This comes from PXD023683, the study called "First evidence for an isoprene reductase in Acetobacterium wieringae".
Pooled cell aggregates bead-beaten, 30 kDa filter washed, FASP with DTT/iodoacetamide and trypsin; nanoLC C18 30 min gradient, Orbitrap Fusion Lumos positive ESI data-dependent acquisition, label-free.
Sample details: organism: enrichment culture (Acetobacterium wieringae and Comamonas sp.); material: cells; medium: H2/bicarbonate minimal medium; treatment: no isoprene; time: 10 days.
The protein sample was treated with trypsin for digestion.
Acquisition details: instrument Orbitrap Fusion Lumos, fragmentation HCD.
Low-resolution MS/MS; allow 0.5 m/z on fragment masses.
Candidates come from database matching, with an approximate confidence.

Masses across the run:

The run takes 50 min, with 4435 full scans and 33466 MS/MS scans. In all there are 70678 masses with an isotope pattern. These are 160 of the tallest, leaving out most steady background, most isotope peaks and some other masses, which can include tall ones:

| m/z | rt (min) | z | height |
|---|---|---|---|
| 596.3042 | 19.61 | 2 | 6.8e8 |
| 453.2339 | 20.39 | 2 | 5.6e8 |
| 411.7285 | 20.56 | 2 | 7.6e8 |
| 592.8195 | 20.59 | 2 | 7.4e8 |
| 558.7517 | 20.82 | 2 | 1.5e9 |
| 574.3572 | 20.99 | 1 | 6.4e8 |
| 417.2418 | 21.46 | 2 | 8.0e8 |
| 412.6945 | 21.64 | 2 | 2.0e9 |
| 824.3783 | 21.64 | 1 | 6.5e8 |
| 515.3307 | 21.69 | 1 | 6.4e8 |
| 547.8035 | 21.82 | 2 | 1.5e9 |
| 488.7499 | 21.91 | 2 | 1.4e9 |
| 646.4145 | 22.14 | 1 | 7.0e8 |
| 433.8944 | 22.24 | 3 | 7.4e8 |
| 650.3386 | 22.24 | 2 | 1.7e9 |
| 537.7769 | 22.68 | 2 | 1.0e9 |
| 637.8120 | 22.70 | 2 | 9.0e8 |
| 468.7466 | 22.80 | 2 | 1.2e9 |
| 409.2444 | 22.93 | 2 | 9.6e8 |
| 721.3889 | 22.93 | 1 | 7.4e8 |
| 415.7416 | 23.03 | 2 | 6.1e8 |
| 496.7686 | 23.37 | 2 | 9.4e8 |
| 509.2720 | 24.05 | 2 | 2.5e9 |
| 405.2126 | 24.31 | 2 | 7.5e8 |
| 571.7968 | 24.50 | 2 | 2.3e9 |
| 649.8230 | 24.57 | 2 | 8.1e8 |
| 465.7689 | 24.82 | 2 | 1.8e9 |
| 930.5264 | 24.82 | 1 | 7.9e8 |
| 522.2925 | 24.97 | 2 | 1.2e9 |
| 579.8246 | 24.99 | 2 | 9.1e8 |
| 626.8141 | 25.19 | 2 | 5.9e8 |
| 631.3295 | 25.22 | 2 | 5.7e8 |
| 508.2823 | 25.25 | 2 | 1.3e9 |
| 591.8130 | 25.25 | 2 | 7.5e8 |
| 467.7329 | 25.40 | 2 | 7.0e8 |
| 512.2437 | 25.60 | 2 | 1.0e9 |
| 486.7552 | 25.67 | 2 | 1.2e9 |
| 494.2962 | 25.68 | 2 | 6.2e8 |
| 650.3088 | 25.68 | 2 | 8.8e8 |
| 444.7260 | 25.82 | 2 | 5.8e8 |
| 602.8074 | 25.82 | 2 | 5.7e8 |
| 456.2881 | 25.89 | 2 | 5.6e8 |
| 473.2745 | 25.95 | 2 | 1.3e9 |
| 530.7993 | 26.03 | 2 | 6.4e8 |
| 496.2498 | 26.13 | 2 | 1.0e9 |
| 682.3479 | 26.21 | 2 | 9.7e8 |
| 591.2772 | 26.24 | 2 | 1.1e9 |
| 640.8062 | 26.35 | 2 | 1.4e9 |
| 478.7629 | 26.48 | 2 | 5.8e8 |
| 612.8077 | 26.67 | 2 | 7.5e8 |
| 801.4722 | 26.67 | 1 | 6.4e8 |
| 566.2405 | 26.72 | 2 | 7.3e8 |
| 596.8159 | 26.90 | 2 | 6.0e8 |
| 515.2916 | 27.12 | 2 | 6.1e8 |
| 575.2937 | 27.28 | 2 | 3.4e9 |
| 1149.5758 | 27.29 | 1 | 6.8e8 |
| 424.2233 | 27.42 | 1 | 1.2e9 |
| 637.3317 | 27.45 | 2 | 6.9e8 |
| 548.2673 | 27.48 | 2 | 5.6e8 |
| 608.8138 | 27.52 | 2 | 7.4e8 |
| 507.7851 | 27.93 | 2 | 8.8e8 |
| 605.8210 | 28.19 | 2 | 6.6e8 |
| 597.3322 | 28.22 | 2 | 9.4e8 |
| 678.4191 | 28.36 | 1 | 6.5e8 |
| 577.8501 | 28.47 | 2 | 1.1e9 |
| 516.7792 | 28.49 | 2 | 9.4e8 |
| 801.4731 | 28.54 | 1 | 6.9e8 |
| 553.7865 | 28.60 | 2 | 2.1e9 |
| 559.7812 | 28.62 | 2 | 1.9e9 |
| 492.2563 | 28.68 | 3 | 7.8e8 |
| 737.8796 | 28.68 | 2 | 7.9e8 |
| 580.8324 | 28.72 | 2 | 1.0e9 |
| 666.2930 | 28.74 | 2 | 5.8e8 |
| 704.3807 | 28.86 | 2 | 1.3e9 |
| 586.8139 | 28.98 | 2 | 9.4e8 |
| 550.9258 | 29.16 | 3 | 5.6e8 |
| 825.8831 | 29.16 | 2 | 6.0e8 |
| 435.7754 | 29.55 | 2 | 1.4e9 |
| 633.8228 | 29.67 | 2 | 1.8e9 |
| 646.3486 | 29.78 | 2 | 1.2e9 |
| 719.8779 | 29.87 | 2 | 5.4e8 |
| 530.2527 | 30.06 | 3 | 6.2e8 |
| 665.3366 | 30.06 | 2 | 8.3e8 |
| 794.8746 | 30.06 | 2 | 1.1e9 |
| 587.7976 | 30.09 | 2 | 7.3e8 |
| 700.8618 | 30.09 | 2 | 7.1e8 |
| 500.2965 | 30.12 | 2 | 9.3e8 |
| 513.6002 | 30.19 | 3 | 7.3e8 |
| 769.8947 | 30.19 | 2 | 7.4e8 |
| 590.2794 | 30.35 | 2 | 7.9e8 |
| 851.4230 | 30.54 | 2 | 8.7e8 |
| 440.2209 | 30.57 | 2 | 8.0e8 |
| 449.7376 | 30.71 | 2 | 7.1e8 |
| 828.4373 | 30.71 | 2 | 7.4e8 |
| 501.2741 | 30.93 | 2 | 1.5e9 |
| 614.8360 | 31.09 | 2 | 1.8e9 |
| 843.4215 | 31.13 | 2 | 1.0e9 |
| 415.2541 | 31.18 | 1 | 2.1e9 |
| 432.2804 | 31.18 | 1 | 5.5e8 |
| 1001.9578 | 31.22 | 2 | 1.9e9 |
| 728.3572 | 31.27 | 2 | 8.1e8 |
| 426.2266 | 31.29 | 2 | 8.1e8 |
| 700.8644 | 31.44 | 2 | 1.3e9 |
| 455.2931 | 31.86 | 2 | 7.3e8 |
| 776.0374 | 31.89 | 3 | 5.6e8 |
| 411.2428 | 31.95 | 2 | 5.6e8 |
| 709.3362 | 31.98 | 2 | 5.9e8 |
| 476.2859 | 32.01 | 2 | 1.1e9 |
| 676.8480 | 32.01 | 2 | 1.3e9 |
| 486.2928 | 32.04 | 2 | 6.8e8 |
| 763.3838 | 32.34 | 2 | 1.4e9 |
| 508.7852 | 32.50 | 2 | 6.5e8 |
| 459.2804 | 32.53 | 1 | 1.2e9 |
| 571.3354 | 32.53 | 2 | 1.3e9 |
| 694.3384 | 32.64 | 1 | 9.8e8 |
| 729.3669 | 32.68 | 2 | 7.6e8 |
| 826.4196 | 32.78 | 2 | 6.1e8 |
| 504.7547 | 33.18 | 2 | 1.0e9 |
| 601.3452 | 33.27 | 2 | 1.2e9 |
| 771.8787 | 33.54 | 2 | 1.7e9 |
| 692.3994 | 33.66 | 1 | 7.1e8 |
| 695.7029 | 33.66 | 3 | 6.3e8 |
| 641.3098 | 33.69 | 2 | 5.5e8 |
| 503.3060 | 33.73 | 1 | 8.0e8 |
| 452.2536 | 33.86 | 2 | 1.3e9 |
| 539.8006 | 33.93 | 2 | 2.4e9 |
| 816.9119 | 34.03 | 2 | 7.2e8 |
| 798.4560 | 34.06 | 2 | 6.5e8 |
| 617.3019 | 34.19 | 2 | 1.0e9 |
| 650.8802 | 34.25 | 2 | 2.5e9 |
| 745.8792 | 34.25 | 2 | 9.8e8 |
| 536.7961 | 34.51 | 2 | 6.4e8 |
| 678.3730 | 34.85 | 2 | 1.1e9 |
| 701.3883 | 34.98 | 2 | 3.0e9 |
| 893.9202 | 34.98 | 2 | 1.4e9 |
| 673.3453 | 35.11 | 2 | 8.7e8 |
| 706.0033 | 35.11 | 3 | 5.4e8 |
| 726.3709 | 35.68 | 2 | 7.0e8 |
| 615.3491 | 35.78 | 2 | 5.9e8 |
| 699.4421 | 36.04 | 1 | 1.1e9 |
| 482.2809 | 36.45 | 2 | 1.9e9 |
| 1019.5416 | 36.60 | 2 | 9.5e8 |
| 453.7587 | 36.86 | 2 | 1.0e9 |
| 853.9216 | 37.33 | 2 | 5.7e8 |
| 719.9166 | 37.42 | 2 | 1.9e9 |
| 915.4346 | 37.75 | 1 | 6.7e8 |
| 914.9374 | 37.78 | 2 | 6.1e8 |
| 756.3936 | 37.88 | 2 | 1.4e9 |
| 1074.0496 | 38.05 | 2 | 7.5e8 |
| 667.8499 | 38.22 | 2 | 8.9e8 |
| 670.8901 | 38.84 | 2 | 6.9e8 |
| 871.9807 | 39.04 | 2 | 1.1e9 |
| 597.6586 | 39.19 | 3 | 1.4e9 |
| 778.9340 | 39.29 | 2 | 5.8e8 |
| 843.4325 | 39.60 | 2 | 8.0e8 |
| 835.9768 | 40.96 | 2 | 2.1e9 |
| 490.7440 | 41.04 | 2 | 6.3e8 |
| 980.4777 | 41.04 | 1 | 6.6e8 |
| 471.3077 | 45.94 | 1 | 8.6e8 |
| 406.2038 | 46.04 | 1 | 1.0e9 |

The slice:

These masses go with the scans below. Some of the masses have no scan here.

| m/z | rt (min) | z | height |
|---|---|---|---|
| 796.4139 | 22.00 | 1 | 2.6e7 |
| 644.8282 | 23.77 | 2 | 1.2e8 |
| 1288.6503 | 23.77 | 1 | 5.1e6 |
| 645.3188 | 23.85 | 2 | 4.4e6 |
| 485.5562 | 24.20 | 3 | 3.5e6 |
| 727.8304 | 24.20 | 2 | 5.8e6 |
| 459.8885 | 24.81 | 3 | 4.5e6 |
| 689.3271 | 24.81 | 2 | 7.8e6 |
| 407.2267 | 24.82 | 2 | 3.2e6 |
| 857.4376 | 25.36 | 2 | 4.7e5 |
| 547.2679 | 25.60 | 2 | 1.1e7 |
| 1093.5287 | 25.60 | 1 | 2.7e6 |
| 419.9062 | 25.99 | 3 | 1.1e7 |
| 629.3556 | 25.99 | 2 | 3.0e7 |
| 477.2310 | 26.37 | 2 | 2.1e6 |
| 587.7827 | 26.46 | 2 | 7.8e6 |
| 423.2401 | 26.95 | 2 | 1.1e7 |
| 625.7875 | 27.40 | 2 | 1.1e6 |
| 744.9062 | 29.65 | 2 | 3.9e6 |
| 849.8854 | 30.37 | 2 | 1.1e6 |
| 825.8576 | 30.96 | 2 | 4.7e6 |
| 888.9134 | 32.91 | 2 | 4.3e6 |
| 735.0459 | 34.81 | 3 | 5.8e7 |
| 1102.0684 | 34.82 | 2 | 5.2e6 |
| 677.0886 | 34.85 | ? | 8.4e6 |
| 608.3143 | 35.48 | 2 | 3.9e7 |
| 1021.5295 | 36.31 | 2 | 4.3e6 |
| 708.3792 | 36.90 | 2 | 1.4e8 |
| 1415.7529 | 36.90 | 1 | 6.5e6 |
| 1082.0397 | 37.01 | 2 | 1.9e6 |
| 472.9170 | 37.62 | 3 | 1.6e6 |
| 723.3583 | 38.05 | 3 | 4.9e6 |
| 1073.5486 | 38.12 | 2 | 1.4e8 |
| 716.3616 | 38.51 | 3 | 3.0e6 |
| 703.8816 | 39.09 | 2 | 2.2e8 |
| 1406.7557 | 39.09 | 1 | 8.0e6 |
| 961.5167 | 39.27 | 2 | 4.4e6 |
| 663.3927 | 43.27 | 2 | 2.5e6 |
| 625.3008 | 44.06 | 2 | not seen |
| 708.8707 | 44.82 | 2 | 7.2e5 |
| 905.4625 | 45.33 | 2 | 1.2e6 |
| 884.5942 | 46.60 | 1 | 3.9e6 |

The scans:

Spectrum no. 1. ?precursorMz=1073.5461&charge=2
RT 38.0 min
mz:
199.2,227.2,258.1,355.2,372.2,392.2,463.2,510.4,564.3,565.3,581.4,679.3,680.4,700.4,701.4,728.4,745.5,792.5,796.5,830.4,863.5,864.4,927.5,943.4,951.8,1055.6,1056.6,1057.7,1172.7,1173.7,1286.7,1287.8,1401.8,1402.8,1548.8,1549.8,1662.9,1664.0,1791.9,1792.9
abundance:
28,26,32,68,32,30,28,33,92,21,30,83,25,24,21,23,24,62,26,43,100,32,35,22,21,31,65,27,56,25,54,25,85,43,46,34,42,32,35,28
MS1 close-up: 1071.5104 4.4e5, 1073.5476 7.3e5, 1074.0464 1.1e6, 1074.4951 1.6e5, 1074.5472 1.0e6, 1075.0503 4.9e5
Matched peaks:
199.2 a(2)
227.2 b(2)
355.2 b(3)
392.2 y(3)
463.2 y(4)
564.3 y(5)
565.3 y(5) isotope
581.4 b(5)-NH3
679.3 y(6)
680.4 y(6) isotope
728.4 b(6)-NH3
745.5 b(6)
792.5 y(7)
863.5 y(8)
864.4 y(8) isotope
951.8 y(17)-H2O(2+)
1055.6 b(9)-H2O or y(10)-H2O
1056.6 b(9)-NH3 or y(10)-NH3
1172.7 y(11)
1173.7 y(11) isotope
1286.7 y(12)
1287.8 y(12) isotope
1401.8 y(13)
1402.8 y(13) isotope
1548.8 y(14)
1549.8 y(14) isotope
1662.9 y(15)
1664.0 y(15) isotope
1791.9 y(16)
1792.9 y(16) isotope
Possible sequences:
- ILQENFDNVPIALDTANMK, probability 0.50
- LLQENFDNVPIALDTANMK, probability 0.50

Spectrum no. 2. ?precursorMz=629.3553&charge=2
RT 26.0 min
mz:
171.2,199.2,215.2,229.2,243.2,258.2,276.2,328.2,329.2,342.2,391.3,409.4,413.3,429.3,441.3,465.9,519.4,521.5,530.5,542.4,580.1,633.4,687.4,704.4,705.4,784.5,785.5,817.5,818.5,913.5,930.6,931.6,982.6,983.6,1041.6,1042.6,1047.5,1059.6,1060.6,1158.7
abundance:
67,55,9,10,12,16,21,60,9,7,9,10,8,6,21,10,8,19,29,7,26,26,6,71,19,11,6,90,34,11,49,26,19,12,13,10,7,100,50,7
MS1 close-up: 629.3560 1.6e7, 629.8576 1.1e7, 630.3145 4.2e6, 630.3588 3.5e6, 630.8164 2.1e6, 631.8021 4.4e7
Matched peaks:
171.2 a(2)
199.2 b(2)
258.2 y(2)-H2O
276.2 y(2)
328.2 b(3)
391.3 y(3)
409.4 y(7)(2+)
413.3 a(4)
441.3 b(4)
465.9 y(8)(2+)
519.4 y(4)
521.5 y(9)-H2O(2+)
530.5 y(9)(2+)
580.1 y(10)(2+)
633.4 y(5)
687.4 y(6)-NH3
704.4 y(6)
705.4 y(6) isotope
817.5 y(7)
818.5 y(7) isotope
913.5 y(8)-NH3
930.6 y(8)
931.6 y(8) isotope
982.6 b(9)
983.6 b(9) isotope
1041.6 y(9)-H2O
1059.6 y(9)
1060.6 y(9) isotope
1158.7 y(10)
Possible sequences:
- VVEIIANKDEK, probability 0.99

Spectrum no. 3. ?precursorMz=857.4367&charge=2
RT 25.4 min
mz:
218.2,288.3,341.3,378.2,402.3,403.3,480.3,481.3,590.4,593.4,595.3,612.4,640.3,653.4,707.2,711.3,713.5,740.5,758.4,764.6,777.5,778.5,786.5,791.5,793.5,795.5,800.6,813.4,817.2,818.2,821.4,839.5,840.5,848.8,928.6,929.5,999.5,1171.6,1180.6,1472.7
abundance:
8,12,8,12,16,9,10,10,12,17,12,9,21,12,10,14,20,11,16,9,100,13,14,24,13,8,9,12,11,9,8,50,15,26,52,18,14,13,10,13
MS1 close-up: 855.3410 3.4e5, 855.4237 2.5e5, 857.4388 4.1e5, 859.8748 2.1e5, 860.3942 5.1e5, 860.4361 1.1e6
Matched peaks:
590.4 y(5)
786.5 b(8)
813.4 y(8)-H2O
848.8 precursor-H2O(2+)
928.6 y(9)
929.5 y(9) isotope
999.5 y(10)
1171.6 y(12)
1472.7 y(15)
Possible sequences:
- LKDGETAAPGALAQDEK, probability 0.90

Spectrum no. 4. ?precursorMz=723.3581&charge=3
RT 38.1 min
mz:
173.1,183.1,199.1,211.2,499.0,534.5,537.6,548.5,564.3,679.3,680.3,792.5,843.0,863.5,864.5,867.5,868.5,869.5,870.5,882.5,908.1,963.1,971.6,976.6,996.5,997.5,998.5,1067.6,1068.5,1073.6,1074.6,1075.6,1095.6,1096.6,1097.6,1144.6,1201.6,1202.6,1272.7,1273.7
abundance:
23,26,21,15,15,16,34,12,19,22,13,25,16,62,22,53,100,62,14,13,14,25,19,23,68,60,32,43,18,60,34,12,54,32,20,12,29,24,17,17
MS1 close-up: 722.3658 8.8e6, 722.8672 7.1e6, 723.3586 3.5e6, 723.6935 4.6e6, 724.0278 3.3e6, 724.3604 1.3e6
Matched peaks:
199.1 a(2)
499.0 b(8)(2+)
537.6 y(10)(2+)
548.5 b(9)(2+)
564.3 y(5)
679.3 y(6)
792.5 y(7)
843.0 y(15)(2+)
863.5 y(8)
882.5 b(7)
971.6 y(17)(2+)
976.6 y(9)
996.5 b(8)
1073.6 y(10)
1074.6 y(10) isotope
1095.6 b(9)
1096.6 b(9) isotope
Possible sequences:
- ILQENFDNVPIALDTANMK plus a sodium ion in place of a proton (+21.982 Da), site not determined, probability 0.45
- LLQENFDNVPIALDTANMK + a sodium ion in place of a proton (+21.982 Da) (site open), probability 0.45

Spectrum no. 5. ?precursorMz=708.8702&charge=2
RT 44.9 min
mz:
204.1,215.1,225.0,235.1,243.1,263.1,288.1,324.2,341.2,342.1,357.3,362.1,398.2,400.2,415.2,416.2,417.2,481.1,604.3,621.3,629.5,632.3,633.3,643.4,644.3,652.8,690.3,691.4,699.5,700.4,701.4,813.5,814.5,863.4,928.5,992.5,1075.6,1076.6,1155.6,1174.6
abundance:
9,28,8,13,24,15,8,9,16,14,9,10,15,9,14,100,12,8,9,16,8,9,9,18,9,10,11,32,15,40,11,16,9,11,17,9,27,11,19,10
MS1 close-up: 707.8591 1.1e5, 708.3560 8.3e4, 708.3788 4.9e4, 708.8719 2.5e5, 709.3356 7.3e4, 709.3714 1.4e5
Matched peaks:
204.1 y(2)
215.1 a(2)
225.0 b(2)-H2O
243.1 b(2)
324.2 b(3)-H2O
398.2 y(4)-H2O
416.2 y(4)
417.2 y(4) isotope
604.3 b(5)
643.4 y(7)
644.3 y(7) isotope
699.5 b(6)-H2O
700.4 y(8)
701.4 y(8) isotope
813.5 y(9)
814.5 y(9) isotope
928.5 y(10)
1075.6 y(11)
1076.6 y(11) isotope
1174.6 y(12)
Possible sequences:
- EIVFDIGGGIPN[+0.9840]GK, probability 0.95

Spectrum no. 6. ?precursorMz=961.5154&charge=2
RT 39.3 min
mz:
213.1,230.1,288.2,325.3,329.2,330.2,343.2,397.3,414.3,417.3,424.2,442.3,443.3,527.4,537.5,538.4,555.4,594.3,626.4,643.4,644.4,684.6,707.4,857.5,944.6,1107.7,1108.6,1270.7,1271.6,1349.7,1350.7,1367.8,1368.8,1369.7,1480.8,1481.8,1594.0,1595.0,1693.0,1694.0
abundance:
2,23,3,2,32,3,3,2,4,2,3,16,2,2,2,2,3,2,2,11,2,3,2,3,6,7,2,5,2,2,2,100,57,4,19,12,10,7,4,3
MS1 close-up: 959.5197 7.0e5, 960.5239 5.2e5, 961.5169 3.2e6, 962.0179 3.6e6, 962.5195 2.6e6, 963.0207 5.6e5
Matched peaks:
213.1 b(2)-NH3
230.1 b(2)
288.2 y(2)
329.2 b(3)
414.3 a(4)
417.3 y(3)
424.2 b(4)-H2O
442.3 b(4)
443.3 b(4) isotope
527.4 a(5)
537.5 b(5)-H2O
555.4 b(5)
626.4 y(5)-NH3
643.4 y(5)
644.4 y(5) isotope
684.6 y(11)(2+)
857.5 y(7)
944.6 y(8)
1107.7 y(9)
1108.6 y(9) isotope
1270.7 y(10)
1271.6 y(10) isotope
1349.7 y(11)-H2O
1350.7 y(11)-NH3
1367.8 y(11)
1368.8 y(11) isotope
1480.8 y(12)
1481.8 y(12) isotope
1594.0 y(13)
1595.0 y(13) isotope
1693.0 y(14)
1694.0 y(14) isotope
Possible sequences:
- TQVILPYYSTIPEELR, probability 0.99

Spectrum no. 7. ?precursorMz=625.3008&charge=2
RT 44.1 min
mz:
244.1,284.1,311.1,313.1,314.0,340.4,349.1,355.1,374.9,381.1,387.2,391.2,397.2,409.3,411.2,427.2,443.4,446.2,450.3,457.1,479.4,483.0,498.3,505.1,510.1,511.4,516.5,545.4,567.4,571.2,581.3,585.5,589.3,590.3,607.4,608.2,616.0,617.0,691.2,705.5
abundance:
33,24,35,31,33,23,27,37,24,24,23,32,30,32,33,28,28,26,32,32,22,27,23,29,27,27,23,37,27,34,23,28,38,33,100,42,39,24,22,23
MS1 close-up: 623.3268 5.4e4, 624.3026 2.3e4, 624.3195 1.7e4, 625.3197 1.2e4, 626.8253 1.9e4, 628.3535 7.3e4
Matched peaks: none
Possible sequences: unassigned

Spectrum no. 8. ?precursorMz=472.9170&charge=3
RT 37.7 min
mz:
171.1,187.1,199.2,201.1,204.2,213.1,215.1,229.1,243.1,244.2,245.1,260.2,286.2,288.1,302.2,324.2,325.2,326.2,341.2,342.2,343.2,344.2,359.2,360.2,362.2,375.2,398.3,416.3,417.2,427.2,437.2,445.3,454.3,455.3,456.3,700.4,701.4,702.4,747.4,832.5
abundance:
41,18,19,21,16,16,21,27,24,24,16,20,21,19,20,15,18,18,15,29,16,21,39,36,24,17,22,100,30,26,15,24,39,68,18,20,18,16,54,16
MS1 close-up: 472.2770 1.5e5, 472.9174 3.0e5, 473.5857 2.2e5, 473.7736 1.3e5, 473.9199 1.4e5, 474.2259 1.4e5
The same neutral mass as scan 5, in a different charge state, but 7 min earlier. Recurring here: that scan's b(2), y(2), y(4) and y(8).
Matched peaks:
187.1 y(2)-NH3
204.2 y(2)
215.1 a(2)
243.1 b(2)
302.2 y(3)-NH3
324.2 b(3)-H2O
342.2 b(3)
359.2 b(6)(2+)
416.3 y(4)
417.2 y(4) isotope
700.4 y(8)
Possible sequences:
- EIVFDIGGGIPN[+0.9840]GK, probability 0.50
- none of these, probability 0.50

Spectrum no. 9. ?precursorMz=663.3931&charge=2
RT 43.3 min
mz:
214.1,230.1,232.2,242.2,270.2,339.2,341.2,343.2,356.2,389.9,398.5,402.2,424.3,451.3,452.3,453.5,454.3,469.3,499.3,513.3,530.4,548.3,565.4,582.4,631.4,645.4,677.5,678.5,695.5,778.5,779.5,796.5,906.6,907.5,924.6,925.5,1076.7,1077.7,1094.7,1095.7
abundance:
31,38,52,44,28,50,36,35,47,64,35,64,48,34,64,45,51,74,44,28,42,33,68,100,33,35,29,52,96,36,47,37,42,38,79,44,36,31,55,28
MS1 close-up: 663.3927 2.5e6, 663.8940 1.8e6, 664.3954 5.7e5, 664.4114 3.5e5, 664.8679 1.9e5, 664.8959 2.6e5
Matched peaks:
214.1 a(2)
232.2 y(2)
242.2 b(2)
339.2 b(3)-NH3
356.2 b(3)
402.2 y(4)
451.3 b(4)-H2O
452.3 b(4)-NH3
469.3 b(4)
513.3 y(5)-NH3
530.4 y(5)
565.4 b(5)-NH3
582.4 b(5)
631.4 y(6)
677.5 b(6)-H2O
695.5 b(6)
778.5 b(7)-H2O
796.5 b(7)
906.6 b(8)-H2O
924.6 b(8)
925.5 b(8) isotope
1076.7 b(10)-H2O
1094.7 b(10)
1095.7 b(10) isotope
Possible sequences:
- QLNILLTQLGVN, probability 0.99

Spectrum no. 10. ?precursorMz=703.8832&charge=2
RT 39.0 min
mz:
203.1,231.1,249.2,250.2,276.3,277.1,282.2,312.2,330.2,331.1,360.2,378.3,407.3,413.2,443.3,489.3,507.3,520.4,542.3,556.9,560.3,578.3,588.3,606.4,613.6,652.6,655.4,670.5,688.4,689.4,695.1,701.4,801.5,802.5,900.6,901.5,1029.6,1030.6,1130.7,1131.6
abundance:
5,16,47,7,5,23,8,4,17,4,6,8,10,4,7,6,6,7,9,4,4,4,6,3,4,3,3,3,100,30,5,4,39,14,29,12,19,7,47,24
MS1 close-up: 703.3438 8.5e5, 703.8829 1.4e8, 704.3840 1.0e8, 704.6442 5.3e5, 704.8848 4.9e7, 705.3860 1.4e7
Matched peaks:
249.2 a(2)
276.3 y(2)
277.1 b(2)
360.2 b(3)-H2O
378.3 b(3)
407.3 y(3)
489.3 b(4)-H2O
507.3 b(4)
520.4 y(4)
556.9 y(10)-H2O(2+)
578.3 a(5)
588.3 b(5)-H2O
606.4 b(5)
670.5 y(6)-H2O
688.4 y(6)
689.4 y(6) isotope
695.1 precursor-H2O(2+)
701.4 b(6)-H2O
801.5 y(7)
802.5 y(7) isotope
900.6 y(8)
901.5 y(8) isotope
1029.6 y(9)
1030.6 y(9) isotope
1130.7 y(10)
Possible sequences:
- YLTEVIPALMEK, probability 0.99

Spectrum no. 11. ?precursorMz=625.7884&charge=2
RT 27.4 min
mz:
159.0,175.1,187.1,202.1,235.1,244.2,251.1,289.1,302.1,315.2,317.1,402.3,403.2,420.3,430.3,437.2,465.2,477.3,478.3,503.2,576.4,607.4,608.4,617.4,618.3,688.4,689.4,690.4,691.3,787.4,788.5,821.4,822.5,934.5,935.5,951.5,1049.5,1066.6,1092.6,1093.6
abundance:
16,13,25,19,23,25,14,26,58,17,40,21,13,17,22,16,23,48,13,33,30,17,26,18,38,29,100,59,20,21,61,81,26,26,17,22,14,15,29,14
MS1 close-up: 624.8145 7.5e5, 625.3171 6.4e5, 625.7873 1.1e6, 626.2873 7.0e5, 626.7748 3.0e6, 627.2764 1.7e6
Matched peaks:
202.1 b(3)
289.1 a(4)
317.1 b(4)
402.3 a(5) or y(4)-H2O
420.3 y(4)
430.3 b(5)
477.3 y(5)
478.3 y(5) isotope
576.4 y(6)
690.4 y(7)
691.3 y(7) isotope
821.4 y(8)
822.5 y(8) isotope
934.5 y(9)
935.5 y(9) isotope
1049.5 y(10)
Possible sequences:
- SGGDLMNVGGSEK, probability 0.99

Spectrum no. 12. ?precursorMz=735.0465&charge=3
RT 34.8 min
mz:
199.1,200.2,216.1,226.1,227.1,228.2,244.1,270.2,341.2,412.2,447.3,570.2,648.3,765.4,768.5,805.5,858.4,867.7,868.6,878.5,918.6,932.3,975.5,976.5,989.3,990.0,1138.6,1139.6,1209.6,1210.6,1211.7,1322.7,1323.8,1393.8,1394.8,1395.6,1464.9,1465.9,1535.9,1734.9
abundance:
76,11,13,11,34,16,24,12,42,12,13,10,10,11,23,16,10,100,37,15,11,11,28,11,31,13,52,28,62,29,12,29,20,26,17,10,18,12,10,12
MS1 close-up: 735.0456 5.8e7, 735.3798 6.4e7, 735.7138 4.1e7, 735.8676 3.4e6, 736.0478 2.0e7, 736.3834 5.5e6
Matched peaks:
199.1 a(2)
227.1 b(2)
244.1 y(2)-H2O
341.2 b(3)
447.3 y(4)
570.2 y(10)(2+)
768.5 y(15)(2+)
805.5 y(7)
858.4 y(17)-H2O(2+)
867.7 y(17)(2+)
918.6 y(8)
932.3 y(18)(2+)
975.5 y(9)
976.5 y(9) isotope
989.3 y(19)(2+)
1138.6 y(10)
1139.6 y(10) isotope
1209.6 y(11)
1210.6 y(11) isotope
1322.7 y(12)
1323.8 y(12) isotope
1393.8 y(13)
1394.8 y(13) isotope
1464.9 y(14)
1465.9 y(14) isotope
1535.9 y(15)
Possible sequences:
- IINEPTAAALAYGLDKDANDK, probability 0.99

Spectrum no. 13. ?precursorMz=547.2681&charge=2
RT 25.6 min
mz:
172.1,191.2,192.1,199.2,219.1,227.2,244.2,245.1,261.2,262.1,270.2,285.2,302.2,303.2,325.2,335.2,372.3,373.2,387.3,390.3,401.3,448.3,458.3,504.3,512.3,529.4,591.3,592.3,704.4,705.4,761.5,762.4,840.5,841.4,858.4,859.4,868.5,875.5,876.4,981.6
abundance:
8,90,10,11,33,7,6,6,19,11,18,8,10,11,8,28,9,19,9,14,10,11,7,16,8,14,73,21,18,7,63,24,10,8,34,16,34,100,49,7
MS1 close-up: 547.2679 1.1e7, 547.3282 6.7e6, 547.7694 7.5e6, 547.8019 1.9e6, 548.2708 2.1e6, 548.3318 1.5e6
Matched peaks:
191.2 a(2)
219.1 b(2)
244.2 y(2)-NH3
261.2 y(2)
372.3 b(4)-H2O or y(3)-H2O
373.2 b(4)-NH3 or y(3)-NH3
390.3 y(3) or b(4)
504.3 y(4)
591.3 y(5)
592.3 y(5) isotope
704.4 y(6) or b(7)
761.5 y(7)
762.4 y(7) isotope
858.4 y(8)-NH3
859.4 y(8)-NH3 isotope
875.5 y(8)
876.4 y(8) isotope
Possible sequences:
- AFNGLSNENK, probability 0.99

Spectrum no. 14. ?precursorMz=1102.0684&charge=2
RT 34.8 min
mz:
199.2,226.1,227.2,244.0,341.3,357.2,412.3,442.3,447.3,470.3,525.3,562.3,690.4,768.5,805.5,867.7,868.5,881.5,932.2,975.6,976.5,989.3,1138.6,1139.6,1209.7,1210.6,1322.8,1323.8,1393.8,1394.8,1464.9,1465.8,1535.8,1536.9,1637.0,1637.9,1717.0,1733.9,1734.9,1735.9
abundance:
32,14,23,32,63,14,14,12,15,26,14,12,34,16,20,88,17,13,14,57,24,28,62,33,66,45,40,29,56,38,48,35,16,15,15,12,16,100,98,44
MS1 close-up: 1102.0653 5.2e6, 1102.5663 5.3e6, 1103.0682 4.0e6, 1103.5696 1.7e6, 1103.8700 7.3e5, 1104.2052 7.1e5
The same neutral mass as scan 12, at another charge and at about the same time. Shared peaks include that scan's y(12), y(13), y(14), y(15), y(15)(2+), y(17)(2+), y(18)(2+) and y(19)(2+).
Matched peaks:
199.2 a(2)
227.2 b(2)
341.3 b(3)
442.3 a(4)
447.3 y(4)
470.3 b(4)
562.3 y(5)
690.4 y(6)
768.5 y(15)(2+)
805.5 y(7)
867.7 y(17)(2+)
881.5 b(9)
932.2 y(18)(2+)
975.6 y(9)
976.5 y(9) isotope
989.3 y(19)(2+)
1138.6 y(10)
1139.6 y(10) isotope
1209.7 y(11)
1210.6 y(11) isotope
1322.8 y(12)
1323.8 y(12) isotope
1393.8 y(13)
1394.8 y(13) isotope
1464.9 y(14)
1465.8 y(14) isotope
1535.8 y(15)
1536.9 y(15) isotope
1637.0 y(16)
1637.9 y(16) isotope
1717.0 y(17)-NH3
1733.9 y(17)
1734.9 y(17) isotope
Possible sequences:
- IINEPTAAALAYGLDKDANDK, probability 0.99

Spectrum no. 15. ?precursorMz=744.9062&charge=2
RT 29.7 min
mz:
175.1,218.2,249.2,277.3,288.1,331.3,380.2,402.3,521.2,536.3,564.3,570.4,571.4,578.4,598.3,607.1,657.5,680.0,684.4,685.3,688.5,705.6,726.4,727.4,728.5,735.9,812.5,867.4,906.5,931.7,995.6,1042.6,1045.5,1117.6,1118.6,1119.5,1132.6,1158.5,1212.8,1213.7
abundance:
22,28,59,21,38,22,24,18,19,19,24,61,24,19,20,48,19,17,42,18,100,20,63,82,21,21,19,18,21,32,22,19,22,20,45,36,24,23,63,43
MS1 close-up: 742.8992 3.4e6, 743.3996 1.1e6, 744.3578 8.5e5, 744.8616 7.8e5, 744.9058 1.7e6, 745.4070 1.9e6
Matched peaks:
218.2 y(2)
249.2 a(2)
277.3 b(2)
331.3 y(3)
402.3 y(4)
536.3 a(5)
564.3 b(5)
570.4 y(6)
571.4 y(6) isotope
578.4 y(11)(2+)
607.1 y(12)(2+)
684.4 y(7)
685.3 y(7) isotope
688.5 y(13)(2+)
735.9 precursor-H2O(2+)
812.5 y(8)
1158.5 b(11)
1212.8 y(12)
1213.7 y(12) isotope
Possible sequences:
- IYGDDLKNPAALAK, probability 0.90
- LYGDDLKNPAALAK, probability 0.10

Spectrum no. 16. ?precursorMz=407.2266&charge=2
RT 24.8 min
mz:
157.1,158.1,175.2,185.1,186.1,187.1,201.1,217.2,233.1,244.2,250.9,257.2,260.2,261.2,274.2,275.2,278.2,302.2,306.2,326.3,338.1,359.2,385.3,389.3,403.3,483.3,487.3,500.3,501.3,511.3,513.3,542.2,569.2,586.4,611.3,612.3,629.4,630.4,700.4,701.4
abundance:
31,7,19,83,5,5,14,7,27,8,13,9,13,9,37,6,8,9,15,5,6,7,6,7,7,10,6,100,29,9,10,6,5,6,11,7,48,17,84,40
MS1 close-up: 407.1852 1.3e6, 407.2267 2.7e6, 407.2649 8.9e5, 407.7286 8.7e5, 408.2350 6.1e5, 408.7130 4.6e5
Matched peaks:
157.1 a(2)
175.2 y(1)
185.1 b(2)
250.9 y(4)(2+)
257.2 y(2)-NH3
274.2 y(2)
306.2 y(5)-H2O(2+)
385.3 y(3)-H2O
403.3 y(3)
483.3 y(4)-NH3
500.3 y(4)
501.3 y(4) isotope
611.3 y(5)-H2O or a(6)
629.4 y(5)
630.4 y(5) isotope
700.4 y(6)
701.4 y(6) isotope
Possible sequences:
- IAEPEVR, probability 0.98

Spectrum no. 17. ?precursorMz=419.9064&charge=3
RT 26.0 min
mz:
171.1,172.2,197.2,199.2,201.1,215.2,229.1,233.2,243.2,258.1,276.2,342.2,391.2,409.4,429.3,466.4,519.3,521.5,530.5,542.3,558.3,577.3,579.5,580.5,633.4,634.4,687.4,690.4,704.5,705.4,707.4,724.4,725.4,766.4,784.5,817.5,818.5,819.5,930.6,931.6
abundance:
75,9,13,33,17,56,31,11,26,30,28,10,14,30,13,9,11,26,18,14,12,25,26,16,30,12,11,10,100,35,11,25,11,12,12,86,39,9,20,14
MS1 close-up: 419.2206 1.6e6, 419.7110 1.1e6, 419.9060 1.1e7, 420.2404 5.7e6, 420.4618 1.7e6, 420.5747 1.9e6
Same neutral mass as scan 2, in a different charge state and at about the same time. The peaks in common include scan 2's y(3), y(4), y(5), y(6), y(7), y(7)(2+), y(8) and y(9)(2+).
Matched peaks:
171.1 a(2)
199.2 b(2)
276.2 y(2)
391.2 y(3)
409.4 y(7)(2+)
519.3 y(4)
521.5 y(9)-H2O(2+)
530.5 y(9)(2+)
633.4 y(5)
634.4 y(5) isotope
687.4 y(6)-NH3
704.5 y(6)
705.4 y(6) isotope
817.5 y(7)
818.5 y(7) isotope
930.6 y(8)
931.6 y(8) isotope
Possible sequences:
- VVEIIANKDEK, probability 0.99

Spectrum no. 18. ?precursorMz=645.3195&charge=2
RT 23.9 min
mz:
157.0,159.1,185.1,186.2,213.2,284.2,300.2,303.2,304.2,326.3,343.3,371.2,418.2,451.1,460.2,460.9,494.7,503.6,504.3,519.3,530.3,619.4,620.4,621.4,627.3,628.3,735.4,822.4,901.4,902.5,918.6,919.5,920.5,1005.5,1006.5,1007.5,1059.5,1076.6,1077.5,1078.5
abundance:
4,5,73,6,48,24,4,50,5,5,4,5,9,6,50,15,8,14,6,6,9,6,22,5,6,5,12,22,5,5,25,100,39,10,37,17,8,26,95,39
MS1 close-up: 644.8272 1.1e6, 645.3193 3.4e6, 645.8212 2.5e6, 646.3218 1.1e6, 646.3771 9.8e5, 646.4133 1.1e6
Matched peaks:
185.1 a(2)
213.2 b(2)
284.2 b(3)
303.2 y(3)
343.3 a(4)
371.2 b(4)
418.2 y(4)
460.2 y(9)(2+)
503.6 y(10)(2+)
519.3 y(5)
530.3 y(11)-H2O(2+)
620.4 y(6)
621.4 y(6) isotope
735.4 y(7)
822.4 y(8)
901.4 y(9)-H2O
919.5 y(9)
920.5 y(9) isotope
1006.5 y(10)
1007.5 y(10) isotope
1059.5 y(11)-H2O
1077.5 y(11)
1078.5 y(11) isotope
Possible sequences:
- VIASPSDTTN[+0.9840]AGR, probability 0.98

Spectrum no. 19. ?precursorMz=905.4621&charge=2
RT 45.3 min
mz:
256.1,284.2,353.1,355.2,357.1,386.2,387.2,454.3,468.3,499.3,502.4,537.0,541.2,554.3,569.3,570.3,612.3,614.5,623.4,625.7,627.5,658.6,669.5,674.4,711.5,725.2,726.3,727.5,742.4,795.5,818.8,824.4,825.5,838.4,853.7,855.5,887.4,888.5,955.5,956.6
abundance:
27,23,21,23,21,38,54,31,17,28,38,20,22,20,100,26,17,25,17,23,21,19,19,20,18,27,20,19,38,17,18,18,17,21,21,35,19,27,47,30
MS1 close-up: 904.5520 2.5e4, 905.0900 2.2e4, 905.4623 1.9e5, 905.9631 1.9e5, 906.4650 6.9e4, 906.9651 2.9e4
Matched peaks:
386.2 b(3)
387.2 y(4)
499.3 b(4)
502.4 y(5)
627.5 b(5)
742.4 b(6)
838.4 b(7)-NH3
855.5 b(7)
955.5 y(9)
956.6 y(9) isotope
Possible sequences:
- WAQIQDIPWAVDPASI, probability 0.90

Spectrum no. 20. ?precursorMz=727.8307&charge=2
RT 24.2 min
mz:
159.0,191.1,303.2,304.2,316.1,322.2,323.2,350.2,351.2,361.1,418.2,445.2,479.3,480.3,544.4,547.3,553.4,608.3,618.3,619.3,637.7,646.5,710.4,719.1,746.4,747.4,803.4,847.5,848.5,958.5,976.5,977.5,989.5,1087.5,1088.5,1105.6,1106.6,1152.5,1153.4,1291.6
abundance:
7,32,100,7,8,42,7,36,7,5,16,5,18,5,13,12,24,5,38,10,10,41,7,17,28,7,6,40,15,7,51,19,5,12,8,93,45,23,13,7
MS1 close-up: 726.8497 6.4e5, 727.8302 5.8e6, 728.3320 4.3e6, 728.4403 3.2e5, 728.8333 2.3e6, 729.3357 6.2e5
Matched peaks:
159.0 W immonium
303.2 y(2)
322.2 a(2)
350.2 b(2)
351.2 b(2) isotope
418.2 y(3)
479.3 b(3)
480.3 b(3) isotope
544.4 y(9)-H2O(2+)
547.3 y(4)
553.4 y(9)(2+)
608.3 b(4)
618.3 y(5)
619.3 y(5) isotope
646.5 y(10)(2+)
719.1 precursor-H2O(2+)
746.4 y(6)
747.4 y(6) isotope
847.5 y(7)
848.5 y(7) isotope
958.5 y(8)-H2O
976.5 y(8)
977.5 y(8) isotope
1087.5 y(9)-H2O
1105.6 y(9)
1106.6 y(9) isotope
1152.5 b(9)
1153.4 b(9) isotope
1291.6 y(10)
Possible sequences:
- YWEETKAEDQR, probability 0.99

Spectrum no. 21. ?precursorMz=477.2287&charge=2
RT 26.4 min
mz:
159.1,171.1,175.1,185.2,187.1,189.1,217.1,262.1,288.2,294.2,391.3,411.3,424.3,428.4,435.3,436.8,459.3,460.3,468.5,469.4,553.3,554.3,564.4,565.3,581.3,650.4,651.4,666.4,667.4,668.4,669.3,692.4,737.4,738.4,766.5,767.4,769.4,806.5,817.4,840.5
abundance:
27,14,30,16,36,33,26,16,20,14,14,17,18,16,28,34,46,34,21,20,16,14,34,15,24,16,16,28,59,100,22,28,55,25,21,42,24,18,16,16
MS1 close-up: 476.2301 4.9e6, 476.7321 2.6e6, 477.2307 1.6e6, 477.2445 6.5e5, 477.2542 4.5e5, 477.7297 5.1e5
Matched peaks:
175.1 y(1)
262.1 b(2)
288.2 y(2)
435.3 y(3)
468.5 precursor-H2O(2+)
564.4 y(4)
565.3 y(4) isotope
666.4 b(5)
692.4 y(5)
806.5 y(6)
Possible sequences:
- M[+15.9949]NQEFIR, probability 0.99

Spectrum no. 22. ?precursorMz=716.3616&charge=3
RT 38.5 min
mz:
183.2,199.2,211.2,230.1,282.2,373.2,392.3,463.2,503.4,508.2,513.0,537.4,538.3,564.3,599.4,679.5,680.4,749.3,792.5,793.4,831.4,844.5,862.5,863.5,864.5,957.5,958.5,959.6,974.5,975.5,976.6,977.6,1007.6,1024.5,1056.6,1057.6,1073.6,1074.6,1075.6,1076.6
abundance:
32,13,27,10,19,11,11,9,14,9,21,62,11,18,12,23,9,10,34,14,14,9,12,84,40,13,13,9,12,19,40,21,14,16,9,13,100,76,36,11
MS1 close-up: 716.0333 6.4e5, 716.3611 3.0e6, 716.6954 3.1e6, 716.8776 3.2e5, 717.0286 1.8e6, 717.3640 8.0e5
Matched peaks:
199.2 a(2)
392.3 y(3)
463.2 y(4)
537.4 y(10)(2+)
564.3 y(5)
599.4 b(5)
679.5 y(6)
680.4 y(6) isotope
792.5 y(7)
793.4 y(7) isotope
844.5 b(7)-NH3
863.5 y(8)
864.5 y(8) isotope
957.5 b(8)-H2O
958.5 b(8)-NH3
959.6 b(8)-NH3 isotope
975.5 b(8)
976.6 y(9)
977.6 y(9) isotope
1056.6 y(10)-NH3 or b(9)-H2O
1057.6 b(9)-NH3
1073.6 y(10)
Possible sequences:
- ILQEN[+0.9840]FDNVPIALDTANMK, probability 0.40
- LLQEN[+0.9840]FDNVPIALDTANMK, probability 0.40
- ILQENFDN[+0.9840]VPIALDTANMK, probability 0.15

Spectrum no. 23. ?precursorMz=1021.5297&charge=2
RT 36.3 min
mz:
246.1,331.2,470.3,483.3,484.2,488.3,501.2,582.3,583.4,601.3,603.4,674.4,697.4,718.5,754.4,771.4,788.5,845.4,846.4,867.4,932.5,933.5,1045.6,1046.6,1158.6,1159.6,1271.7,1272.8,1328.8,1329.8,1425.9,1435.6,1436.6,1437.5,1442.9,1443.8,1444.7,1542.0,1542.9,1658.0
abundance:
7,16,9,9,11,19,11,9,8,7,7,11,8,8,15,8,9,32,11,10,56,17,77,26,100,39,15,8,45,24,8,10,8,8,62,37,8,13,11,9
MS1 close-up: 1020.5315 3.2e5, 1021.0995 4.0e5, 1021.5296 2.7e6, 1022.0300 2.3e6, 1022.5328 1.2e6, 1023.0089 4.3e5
Matched peaks:
246.1 y(2)
470.3 y(4)-H2O
483.3 b(5)-H2O
484.2 b(5)-NH3
488.3 y(4)
501.2 b(5)
582.3 b(6)-H2O
603.4 y(5)
674.4 y(6)
697.4 b(7)-NH3
754.4 b(8)-NH3
788.5 y(7)
845.4 y(8)
846.4 y(8) isotope
867.4 b(9)-NH3
932.5 y(9)
933.5 y(9) isotope
1045.6 y(10)
1046.6 y(10) isotope
1158.6 y(11)
1159.6 y(11) isotope
1271.7 y(12)
1272.8 y(12) isotope
1328.8 y(13)
1329.8 y(13) isotope
1425.9 y(14)-NH3
1442.9 y(14)
1443.8 y(14) isotope
1542.0 y(15)
1542.9 y(15) isotope
Possible sequences:
- GITNDVNGIILSGNADEIAR, probability 0.99

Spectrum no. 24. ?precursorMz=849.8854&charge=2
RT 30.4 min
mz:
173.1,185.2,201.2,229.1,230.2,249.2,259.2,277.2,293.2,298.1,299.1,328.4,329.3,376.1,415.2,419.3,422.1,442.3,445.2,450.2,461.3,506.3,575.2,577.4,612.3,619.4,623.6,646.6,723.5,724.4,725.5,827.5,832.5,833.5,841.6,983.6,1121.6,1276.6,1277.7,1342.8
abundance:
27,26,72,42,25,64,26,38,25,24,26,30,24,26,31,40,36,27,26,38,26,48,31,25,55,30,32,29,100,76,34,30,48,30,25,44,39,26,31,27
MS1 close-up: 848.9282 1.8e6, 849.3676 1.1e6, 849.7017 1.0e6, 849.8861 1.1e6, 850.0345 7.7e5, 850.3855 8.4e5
Matched peaks:
201.2 a(2)
229.1 b(2)
376.1 y(7)(2+)
415.2 b(4)
419.3 y(4)
506.3 y(5)
619.4 y(6)
1121.6 y(10)
Possible sequences:
- DIEGYNEQMLSSGQK, probability 0.99

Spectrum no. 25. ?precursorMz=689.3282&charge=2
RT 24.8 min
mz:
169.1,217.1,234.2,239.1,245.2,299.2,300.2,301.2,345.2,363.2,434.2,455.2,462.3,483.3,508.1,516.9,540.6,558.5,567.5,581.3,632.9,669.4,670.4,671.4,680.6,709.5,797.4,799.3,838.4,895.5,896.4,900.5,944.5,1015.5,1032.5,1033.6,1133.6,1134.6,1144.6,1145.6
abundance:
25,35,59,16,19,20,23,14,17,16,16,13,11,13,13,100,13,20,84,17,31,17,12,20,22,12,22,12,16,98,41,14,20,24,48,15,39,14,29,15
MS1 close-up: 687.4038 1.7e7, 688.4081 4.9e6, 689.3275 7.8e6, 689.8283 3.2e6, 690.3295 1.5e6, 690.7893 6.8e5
Matched peaks:
217.1 a(2)
234.2 y(2)
245.2 b(2)
345.2 y(3)-H2O
363.2 y(3)
434.2 y(4)
455.2 a(4)
483.3 b(4)
516.9 y(9)(2+)
558.5 y(10)-H2O(2+)
567.5 y(10)(2+)
581.3 y(5)
632.9 y(11)(2+)
669.4 b(6)
680.6 precursor-H2O(2+)
709.5 y(6)
797.4 b(7)
838.4 y(7)
895.5 y(8)
896.4 y(8) isotope
944.5 b(8)
1015.5 b(9)
1032.5 y(9)
1033.6 y(9) isotope
1133.6 y(10)
1134.6 y(10) isotope
1144.6 b(10)
1145.6 b(10) isotope
Possible sequences:
- LMTHGEQFAESK, probability 0.99

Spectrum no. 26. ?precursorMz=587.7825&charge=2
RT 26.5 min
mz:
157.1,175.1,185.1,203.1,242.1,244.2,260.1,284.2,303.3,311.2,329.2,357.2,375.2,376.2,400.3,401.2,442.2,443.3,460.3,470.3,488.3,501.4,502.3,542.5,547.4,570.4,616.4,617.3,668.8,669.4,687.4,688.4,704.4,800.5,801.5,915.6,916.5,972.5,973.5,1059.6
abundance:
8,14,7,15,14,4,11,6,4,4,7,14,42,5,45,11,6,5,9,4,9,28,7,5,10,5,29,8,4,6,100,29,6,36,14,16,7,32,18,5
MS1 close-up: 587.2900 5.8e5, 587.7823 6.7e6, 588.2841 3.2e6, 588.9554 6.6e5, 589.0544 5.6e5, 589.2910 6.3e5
Matched peaks:
157.1 y(1)-H2O
175.1 a(2) or y(1)
185.1 b(2)-H2O
203.1 b(2)
329.2 a(4)
357.2 b(4)
375.2 y(3)
376.2 y(3) isotope
460.3 a(5)
470.3 b(5)-H2O
488.3 b(5)
542.5 y(5)-NH3
616.4 b(6)
617.3 b(6) isotope
669.4 y(6)-H2O
687.4 y(6)
688.4 y(6) isotope
800.5 b(8)
801.5 b(8) isotope
972.5 y(9)
973.5 y(9) isotope
1059.6 y(10)
Possible sequences:
- DSPGMQIAEAR, probability 0.90
- DSGPMQIAEAR, probability 0.05

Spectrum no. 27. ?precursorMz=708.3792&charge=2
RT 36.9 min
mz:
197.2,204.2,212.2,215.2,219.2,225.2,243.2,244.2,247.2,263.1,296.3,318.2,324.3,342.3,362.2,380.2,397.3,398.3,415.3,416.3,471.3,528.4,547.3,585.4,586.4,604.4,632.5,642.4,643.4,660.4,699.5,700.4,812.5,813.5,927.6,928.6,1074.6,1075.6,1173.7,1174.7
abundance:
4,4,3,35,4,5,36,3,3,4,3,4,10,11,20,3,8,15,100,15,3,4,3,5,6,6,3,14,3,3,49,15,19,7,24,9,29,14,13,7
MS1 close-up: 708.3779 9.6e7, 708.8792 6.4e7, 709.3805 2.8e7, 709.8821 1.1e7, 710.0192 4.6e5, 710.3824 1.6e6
Relative to scan 5, the neutral mass is about 0.98 Da lighter. The peaks in common include that scan's b(2), b(5) and y(2).
Matched peaks:
204.2 y(2)
215.2 a(2)
225.2 b(2)-H2O
243.2 b(2)
318.2 y(3)
324.3 b(3)-H2O
342.3 b(3)
397.3 y(4)-H2O
398.3 y(4)-NH3
415.3 y(4)
416.3 y(4) isotope
471.3 b(4)-H2O
528.4 y(5)
585.4 y(6)
586.4 b(5)-H2O
604.4 b(5)
642.4 y(7)
643.4 y(7) isotope
812.5 y(9)
927.6 y(10)
928.6 y(10) isotope
1074.6 y(11)
1075.6 y(11) isotope
1173.7 y(12)
1174.7 y(12) isotope
Possible sequences:
- EIVFDIGGGIPNGK, probability 0.99

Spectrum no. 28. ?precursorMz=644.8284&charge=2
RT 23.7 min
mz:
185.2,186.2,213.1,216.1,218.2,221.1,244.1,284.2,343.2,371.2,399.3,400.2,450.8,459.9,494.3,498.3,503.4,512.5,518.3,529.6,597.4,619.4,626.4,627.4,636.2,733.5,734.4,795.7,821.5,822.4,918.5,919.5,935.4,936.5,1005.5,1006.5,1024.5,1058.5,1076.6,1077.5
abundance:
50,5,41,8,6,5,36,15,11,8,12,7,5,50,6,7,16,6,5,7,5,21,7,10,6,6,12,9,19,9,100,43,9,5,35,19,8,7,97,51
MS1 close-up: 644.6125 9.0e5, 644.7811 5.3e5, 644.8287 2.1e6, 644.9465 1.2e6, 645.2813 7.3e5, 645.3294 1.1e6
Against scan 18, this peptide measures about 0.98 Da lighter. The peaks in common include that scan's b(2), b(3), b(4), y(9)(2+) and y(10)(2+).
Matched peaks:
185.2 a(2)
213.1 b(2)
284.2 b(3)
343.2 a(4)
371.2 b(4)
399.3 y(4)-H2O
450.8 y(9)-H2O(2+)
459.9 y(9)(2+)
494.3 y(10)-H2O(2+)
503.4 y(10)(2+)
518.3 y(5)
619.4 y(6)
734.4 y(7)
821.5 y(8)
822.4 y(8) isotope
918.5 y(9)
919.5 y(9) isotope
1005.5 y(10)
1006.5 y(10) isotope
1058.5 y(11)-H2O
1076.6 y(11)
1077.5 y(11) isotope
Possible sequences:
- VIASPSDTTNAGR, probability 0.99

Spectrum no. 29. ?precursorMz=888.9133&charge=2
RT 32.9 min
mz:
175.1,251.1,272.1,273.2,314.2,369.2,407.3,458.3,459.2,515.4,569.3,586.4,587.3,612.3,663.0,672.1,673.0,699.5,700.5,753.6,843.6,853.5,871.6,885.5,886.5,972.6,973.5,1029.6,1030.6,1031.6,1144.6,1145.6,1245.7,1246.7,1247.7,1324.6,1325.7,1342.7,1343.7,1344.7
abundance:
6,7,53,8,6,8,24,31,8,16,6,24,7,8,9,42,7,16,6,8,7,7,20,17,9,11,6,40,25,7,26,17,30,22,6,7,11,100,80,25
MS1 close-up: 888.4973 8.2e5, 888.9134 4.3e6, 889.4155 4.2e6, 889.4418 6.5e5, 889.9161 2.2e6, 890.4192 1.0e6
Matched peaks: none
Possible sequences: no reliable match

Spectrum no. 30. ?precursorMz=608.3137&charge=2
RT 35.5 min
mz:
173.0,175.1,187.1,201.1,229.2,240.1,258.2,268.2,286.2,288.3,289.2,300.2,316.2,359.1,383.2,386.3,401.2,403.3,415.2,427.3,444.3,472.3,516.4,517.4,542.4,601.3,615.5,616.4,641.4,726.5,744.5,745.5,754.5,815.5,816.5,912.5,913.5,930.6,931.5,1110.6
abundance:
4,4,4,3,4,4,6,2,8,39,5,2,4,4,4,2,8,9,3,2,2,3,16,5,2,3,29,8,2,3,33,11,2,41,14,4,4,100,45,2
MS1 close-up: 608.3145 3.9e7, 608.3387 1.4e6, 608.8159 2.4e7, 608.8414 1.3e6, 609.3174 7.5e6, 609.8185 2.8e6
Matched peaks:
173.0 b(2)
175.1 y(1)
258.2 a(3)
268.2 b(3)-H2O
286.2 b(3)
288.3 y(2)
383.2 b(4)-H2O
386.3 y(3)-NH3
401.2 b(4)
403.3 y(3)
444.3 a(5)
472.3 b(5)
516.4 y(4)
517.4 y(4) isotope
601.3 b(6)
615.5 y(5)
616.4 y(5) isotope
726.5 y(6)-H2O
744.5 y(6)
745.5 y(6) isotope
815.5 y(7)
816.5 y(7) isotope
912.5 y(8)-H2O
930.6 y(8)
931.5 y(8) isotope
Possible sequences:
- DGIDAEVIDLR, probability 0.99

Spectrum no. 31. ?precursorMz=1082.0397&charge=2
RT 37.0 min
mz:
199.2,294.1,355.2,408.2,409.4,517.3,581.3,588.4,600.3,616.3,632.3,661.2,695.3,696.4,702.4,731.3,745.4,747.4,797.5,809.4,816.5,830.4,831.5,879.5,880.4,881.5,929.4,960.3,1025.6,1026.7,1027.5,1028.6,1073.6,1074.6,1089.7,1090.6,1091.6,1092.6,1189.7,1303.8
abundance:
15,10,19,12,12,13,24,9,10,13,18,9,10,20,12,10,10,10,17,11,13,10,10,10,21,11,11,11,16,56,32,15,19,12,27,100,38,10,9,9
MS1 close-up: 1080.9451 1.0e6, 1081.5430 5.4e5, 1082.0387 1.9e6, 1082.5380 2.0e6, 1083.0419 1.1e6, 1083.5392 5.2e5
Matched peaks:
199.2 a(2)
294.1 y(2)
355.2 b(3)
581.3 y(5) or b(5)-NH3
696.4 y(6)
745.4 b(6)
809.4 y(7)
880.4 y(8)
881.5 y(8) isotope
1025.6 y(18)(2+)
1090.6 y(10)
1091.6 y(10) isotope
1189.7 y(11)
1303.8 y(12)
Possible sequences:
- ILQENFDNVPIALDTAN[+0.9840]M[+15.9949]K, probability 0.45
- LLQENFDNVPIALDTAN[+0.9840]M[+15.9949]K, probability 0.45

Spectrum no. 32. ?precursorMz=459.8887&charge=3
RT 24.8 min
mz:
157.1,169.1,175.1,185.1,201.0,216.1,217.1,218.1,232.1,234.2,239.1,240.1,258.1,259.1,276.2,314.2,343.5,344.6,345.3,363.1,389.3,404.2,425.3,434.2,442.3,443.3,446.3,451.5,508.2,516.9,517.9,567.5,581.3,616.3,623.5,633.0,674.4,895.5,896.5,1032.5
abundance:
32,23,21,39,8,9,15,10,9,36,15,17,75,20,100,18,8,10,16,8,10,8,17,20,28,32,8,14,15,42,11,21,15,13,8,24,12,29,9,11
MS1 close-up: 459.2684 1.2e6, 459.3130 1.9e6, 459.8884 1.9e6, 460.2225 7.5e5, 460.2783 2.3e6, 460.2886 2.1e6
The same neutral mass as scan 25, at another charge and at about the same time. Shared peaks include that scan's y(3), y(4), y(5), y(8), y(9), y(9)(2+), y(10)(2+) and y(11)(2+).
Matched peaks:
216.1 y(2)-H2O
217.1 a(2) or y(2)-NH3
234.2 y(2)
363.1 y(3)
434.2 y(4)
516.9 y(9)(2+)
567.5 y(10)(2+)
581.3 y(5)
616.3 b(11)(2+)
633.0 y(11)(2+)
895.5 y(8)
896.5 y(8) isotope
1032.5 y(9)
Possible sequences:
- LMTHGEQFAESK, probability 0.99

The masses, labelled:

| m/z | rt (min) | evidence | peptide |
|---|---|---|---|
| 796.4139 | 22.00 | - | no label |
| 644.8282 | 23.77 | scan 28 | VIASPSDTTNAGR |
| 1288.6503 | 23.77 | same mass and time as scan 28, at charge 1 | VIASPSDTTNAGR |
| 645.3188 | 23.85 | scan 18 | VIASPSDTTN[+0.9840]AGR |
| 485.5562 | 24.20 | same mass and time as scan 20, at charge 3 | YWEETKAEDQR |
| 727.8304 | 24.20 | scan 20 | YWEETKAEDQR |
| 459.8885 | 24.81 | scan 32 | LMTHGEQFAESK |
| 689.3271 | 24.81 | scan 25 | LMTHGEQFAESK |
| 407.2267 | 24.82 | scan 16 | IAEPEVR |
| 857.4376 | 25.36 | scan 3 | LKDGETAAPGALAQDEK |
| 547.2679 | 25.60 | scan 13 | AFNGLSNENK |
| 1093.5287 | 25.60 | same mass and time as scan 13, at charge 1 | AFNGLSNENK |
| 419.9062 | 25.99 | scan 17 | VVEIIANKDEK |
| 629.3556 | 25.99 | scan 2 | VVEIIANKDEK |
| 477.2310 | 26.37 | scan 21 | M[+15.9949]NQEFIR |
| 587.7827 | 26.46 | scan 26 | DSPGMQIAEAR |
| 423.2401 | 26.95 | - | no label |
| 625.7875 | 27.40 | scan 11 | SGGDLMNVGGSEK |
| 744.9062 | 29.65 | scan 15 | IYGDDLKNPAALAK |
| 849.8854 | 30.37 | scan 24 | DIEGYNEQMLSSGQK |
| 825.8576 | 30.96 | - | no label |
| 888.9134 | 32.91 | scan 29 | no label |
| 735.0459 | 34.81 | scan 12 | IINEPTAAALAYGLDKDANDK |
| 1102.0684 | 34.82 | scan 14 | IINEPTAAALAYGLDKDANDK |
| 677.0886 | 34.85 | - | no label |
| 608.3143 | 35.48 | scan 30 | DGIDAEVIDLR |
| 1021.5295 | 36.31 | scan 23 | GITNDVNGIILSGNADEIAR |
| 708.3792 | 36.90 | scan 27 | EIVFDIGGGIPNGK |
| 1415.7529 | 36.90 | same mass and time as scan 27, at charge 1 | EIVFDIGGGIPNGK |
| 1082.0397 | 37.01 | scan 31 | ILQENFDNVPIALDTAN[+0.9840]M[+15.9949]K (I or L uncertain) |
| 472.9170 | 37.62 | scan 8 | EIVFDIGGGIPN[+0.9840]GK (uncertain) |
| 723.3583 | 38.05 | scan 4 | ILQENFDNVPIALDTANMK with a sodium ion in place of a proton (+21.982 Da); the site is not settled (I or L uncertain) |
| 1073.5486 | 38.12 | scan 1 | ILQENFDNVPIALDTANMK (I or L uncertain) |
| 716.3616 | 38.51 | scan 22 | ILQEN[+0.9840]FDNVPIALDTANMK (site uncertain) |
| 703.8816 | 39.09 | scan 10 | YLTEVIPALMEK |
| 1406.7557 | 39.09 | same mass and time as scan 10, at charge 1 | YLTEVIPALMEK |
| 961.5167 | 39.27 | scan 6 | TQVILPYYSTIPEELR |
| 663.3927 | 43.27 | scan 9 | QLNILLTQLGVN |
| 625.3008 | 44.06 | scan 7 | no label |
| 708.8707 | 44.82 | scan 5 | EIVFDIGGGIPN[+0.9840]GK |
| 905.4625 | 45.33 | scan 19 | WAQIQDIPWAVDPASI |
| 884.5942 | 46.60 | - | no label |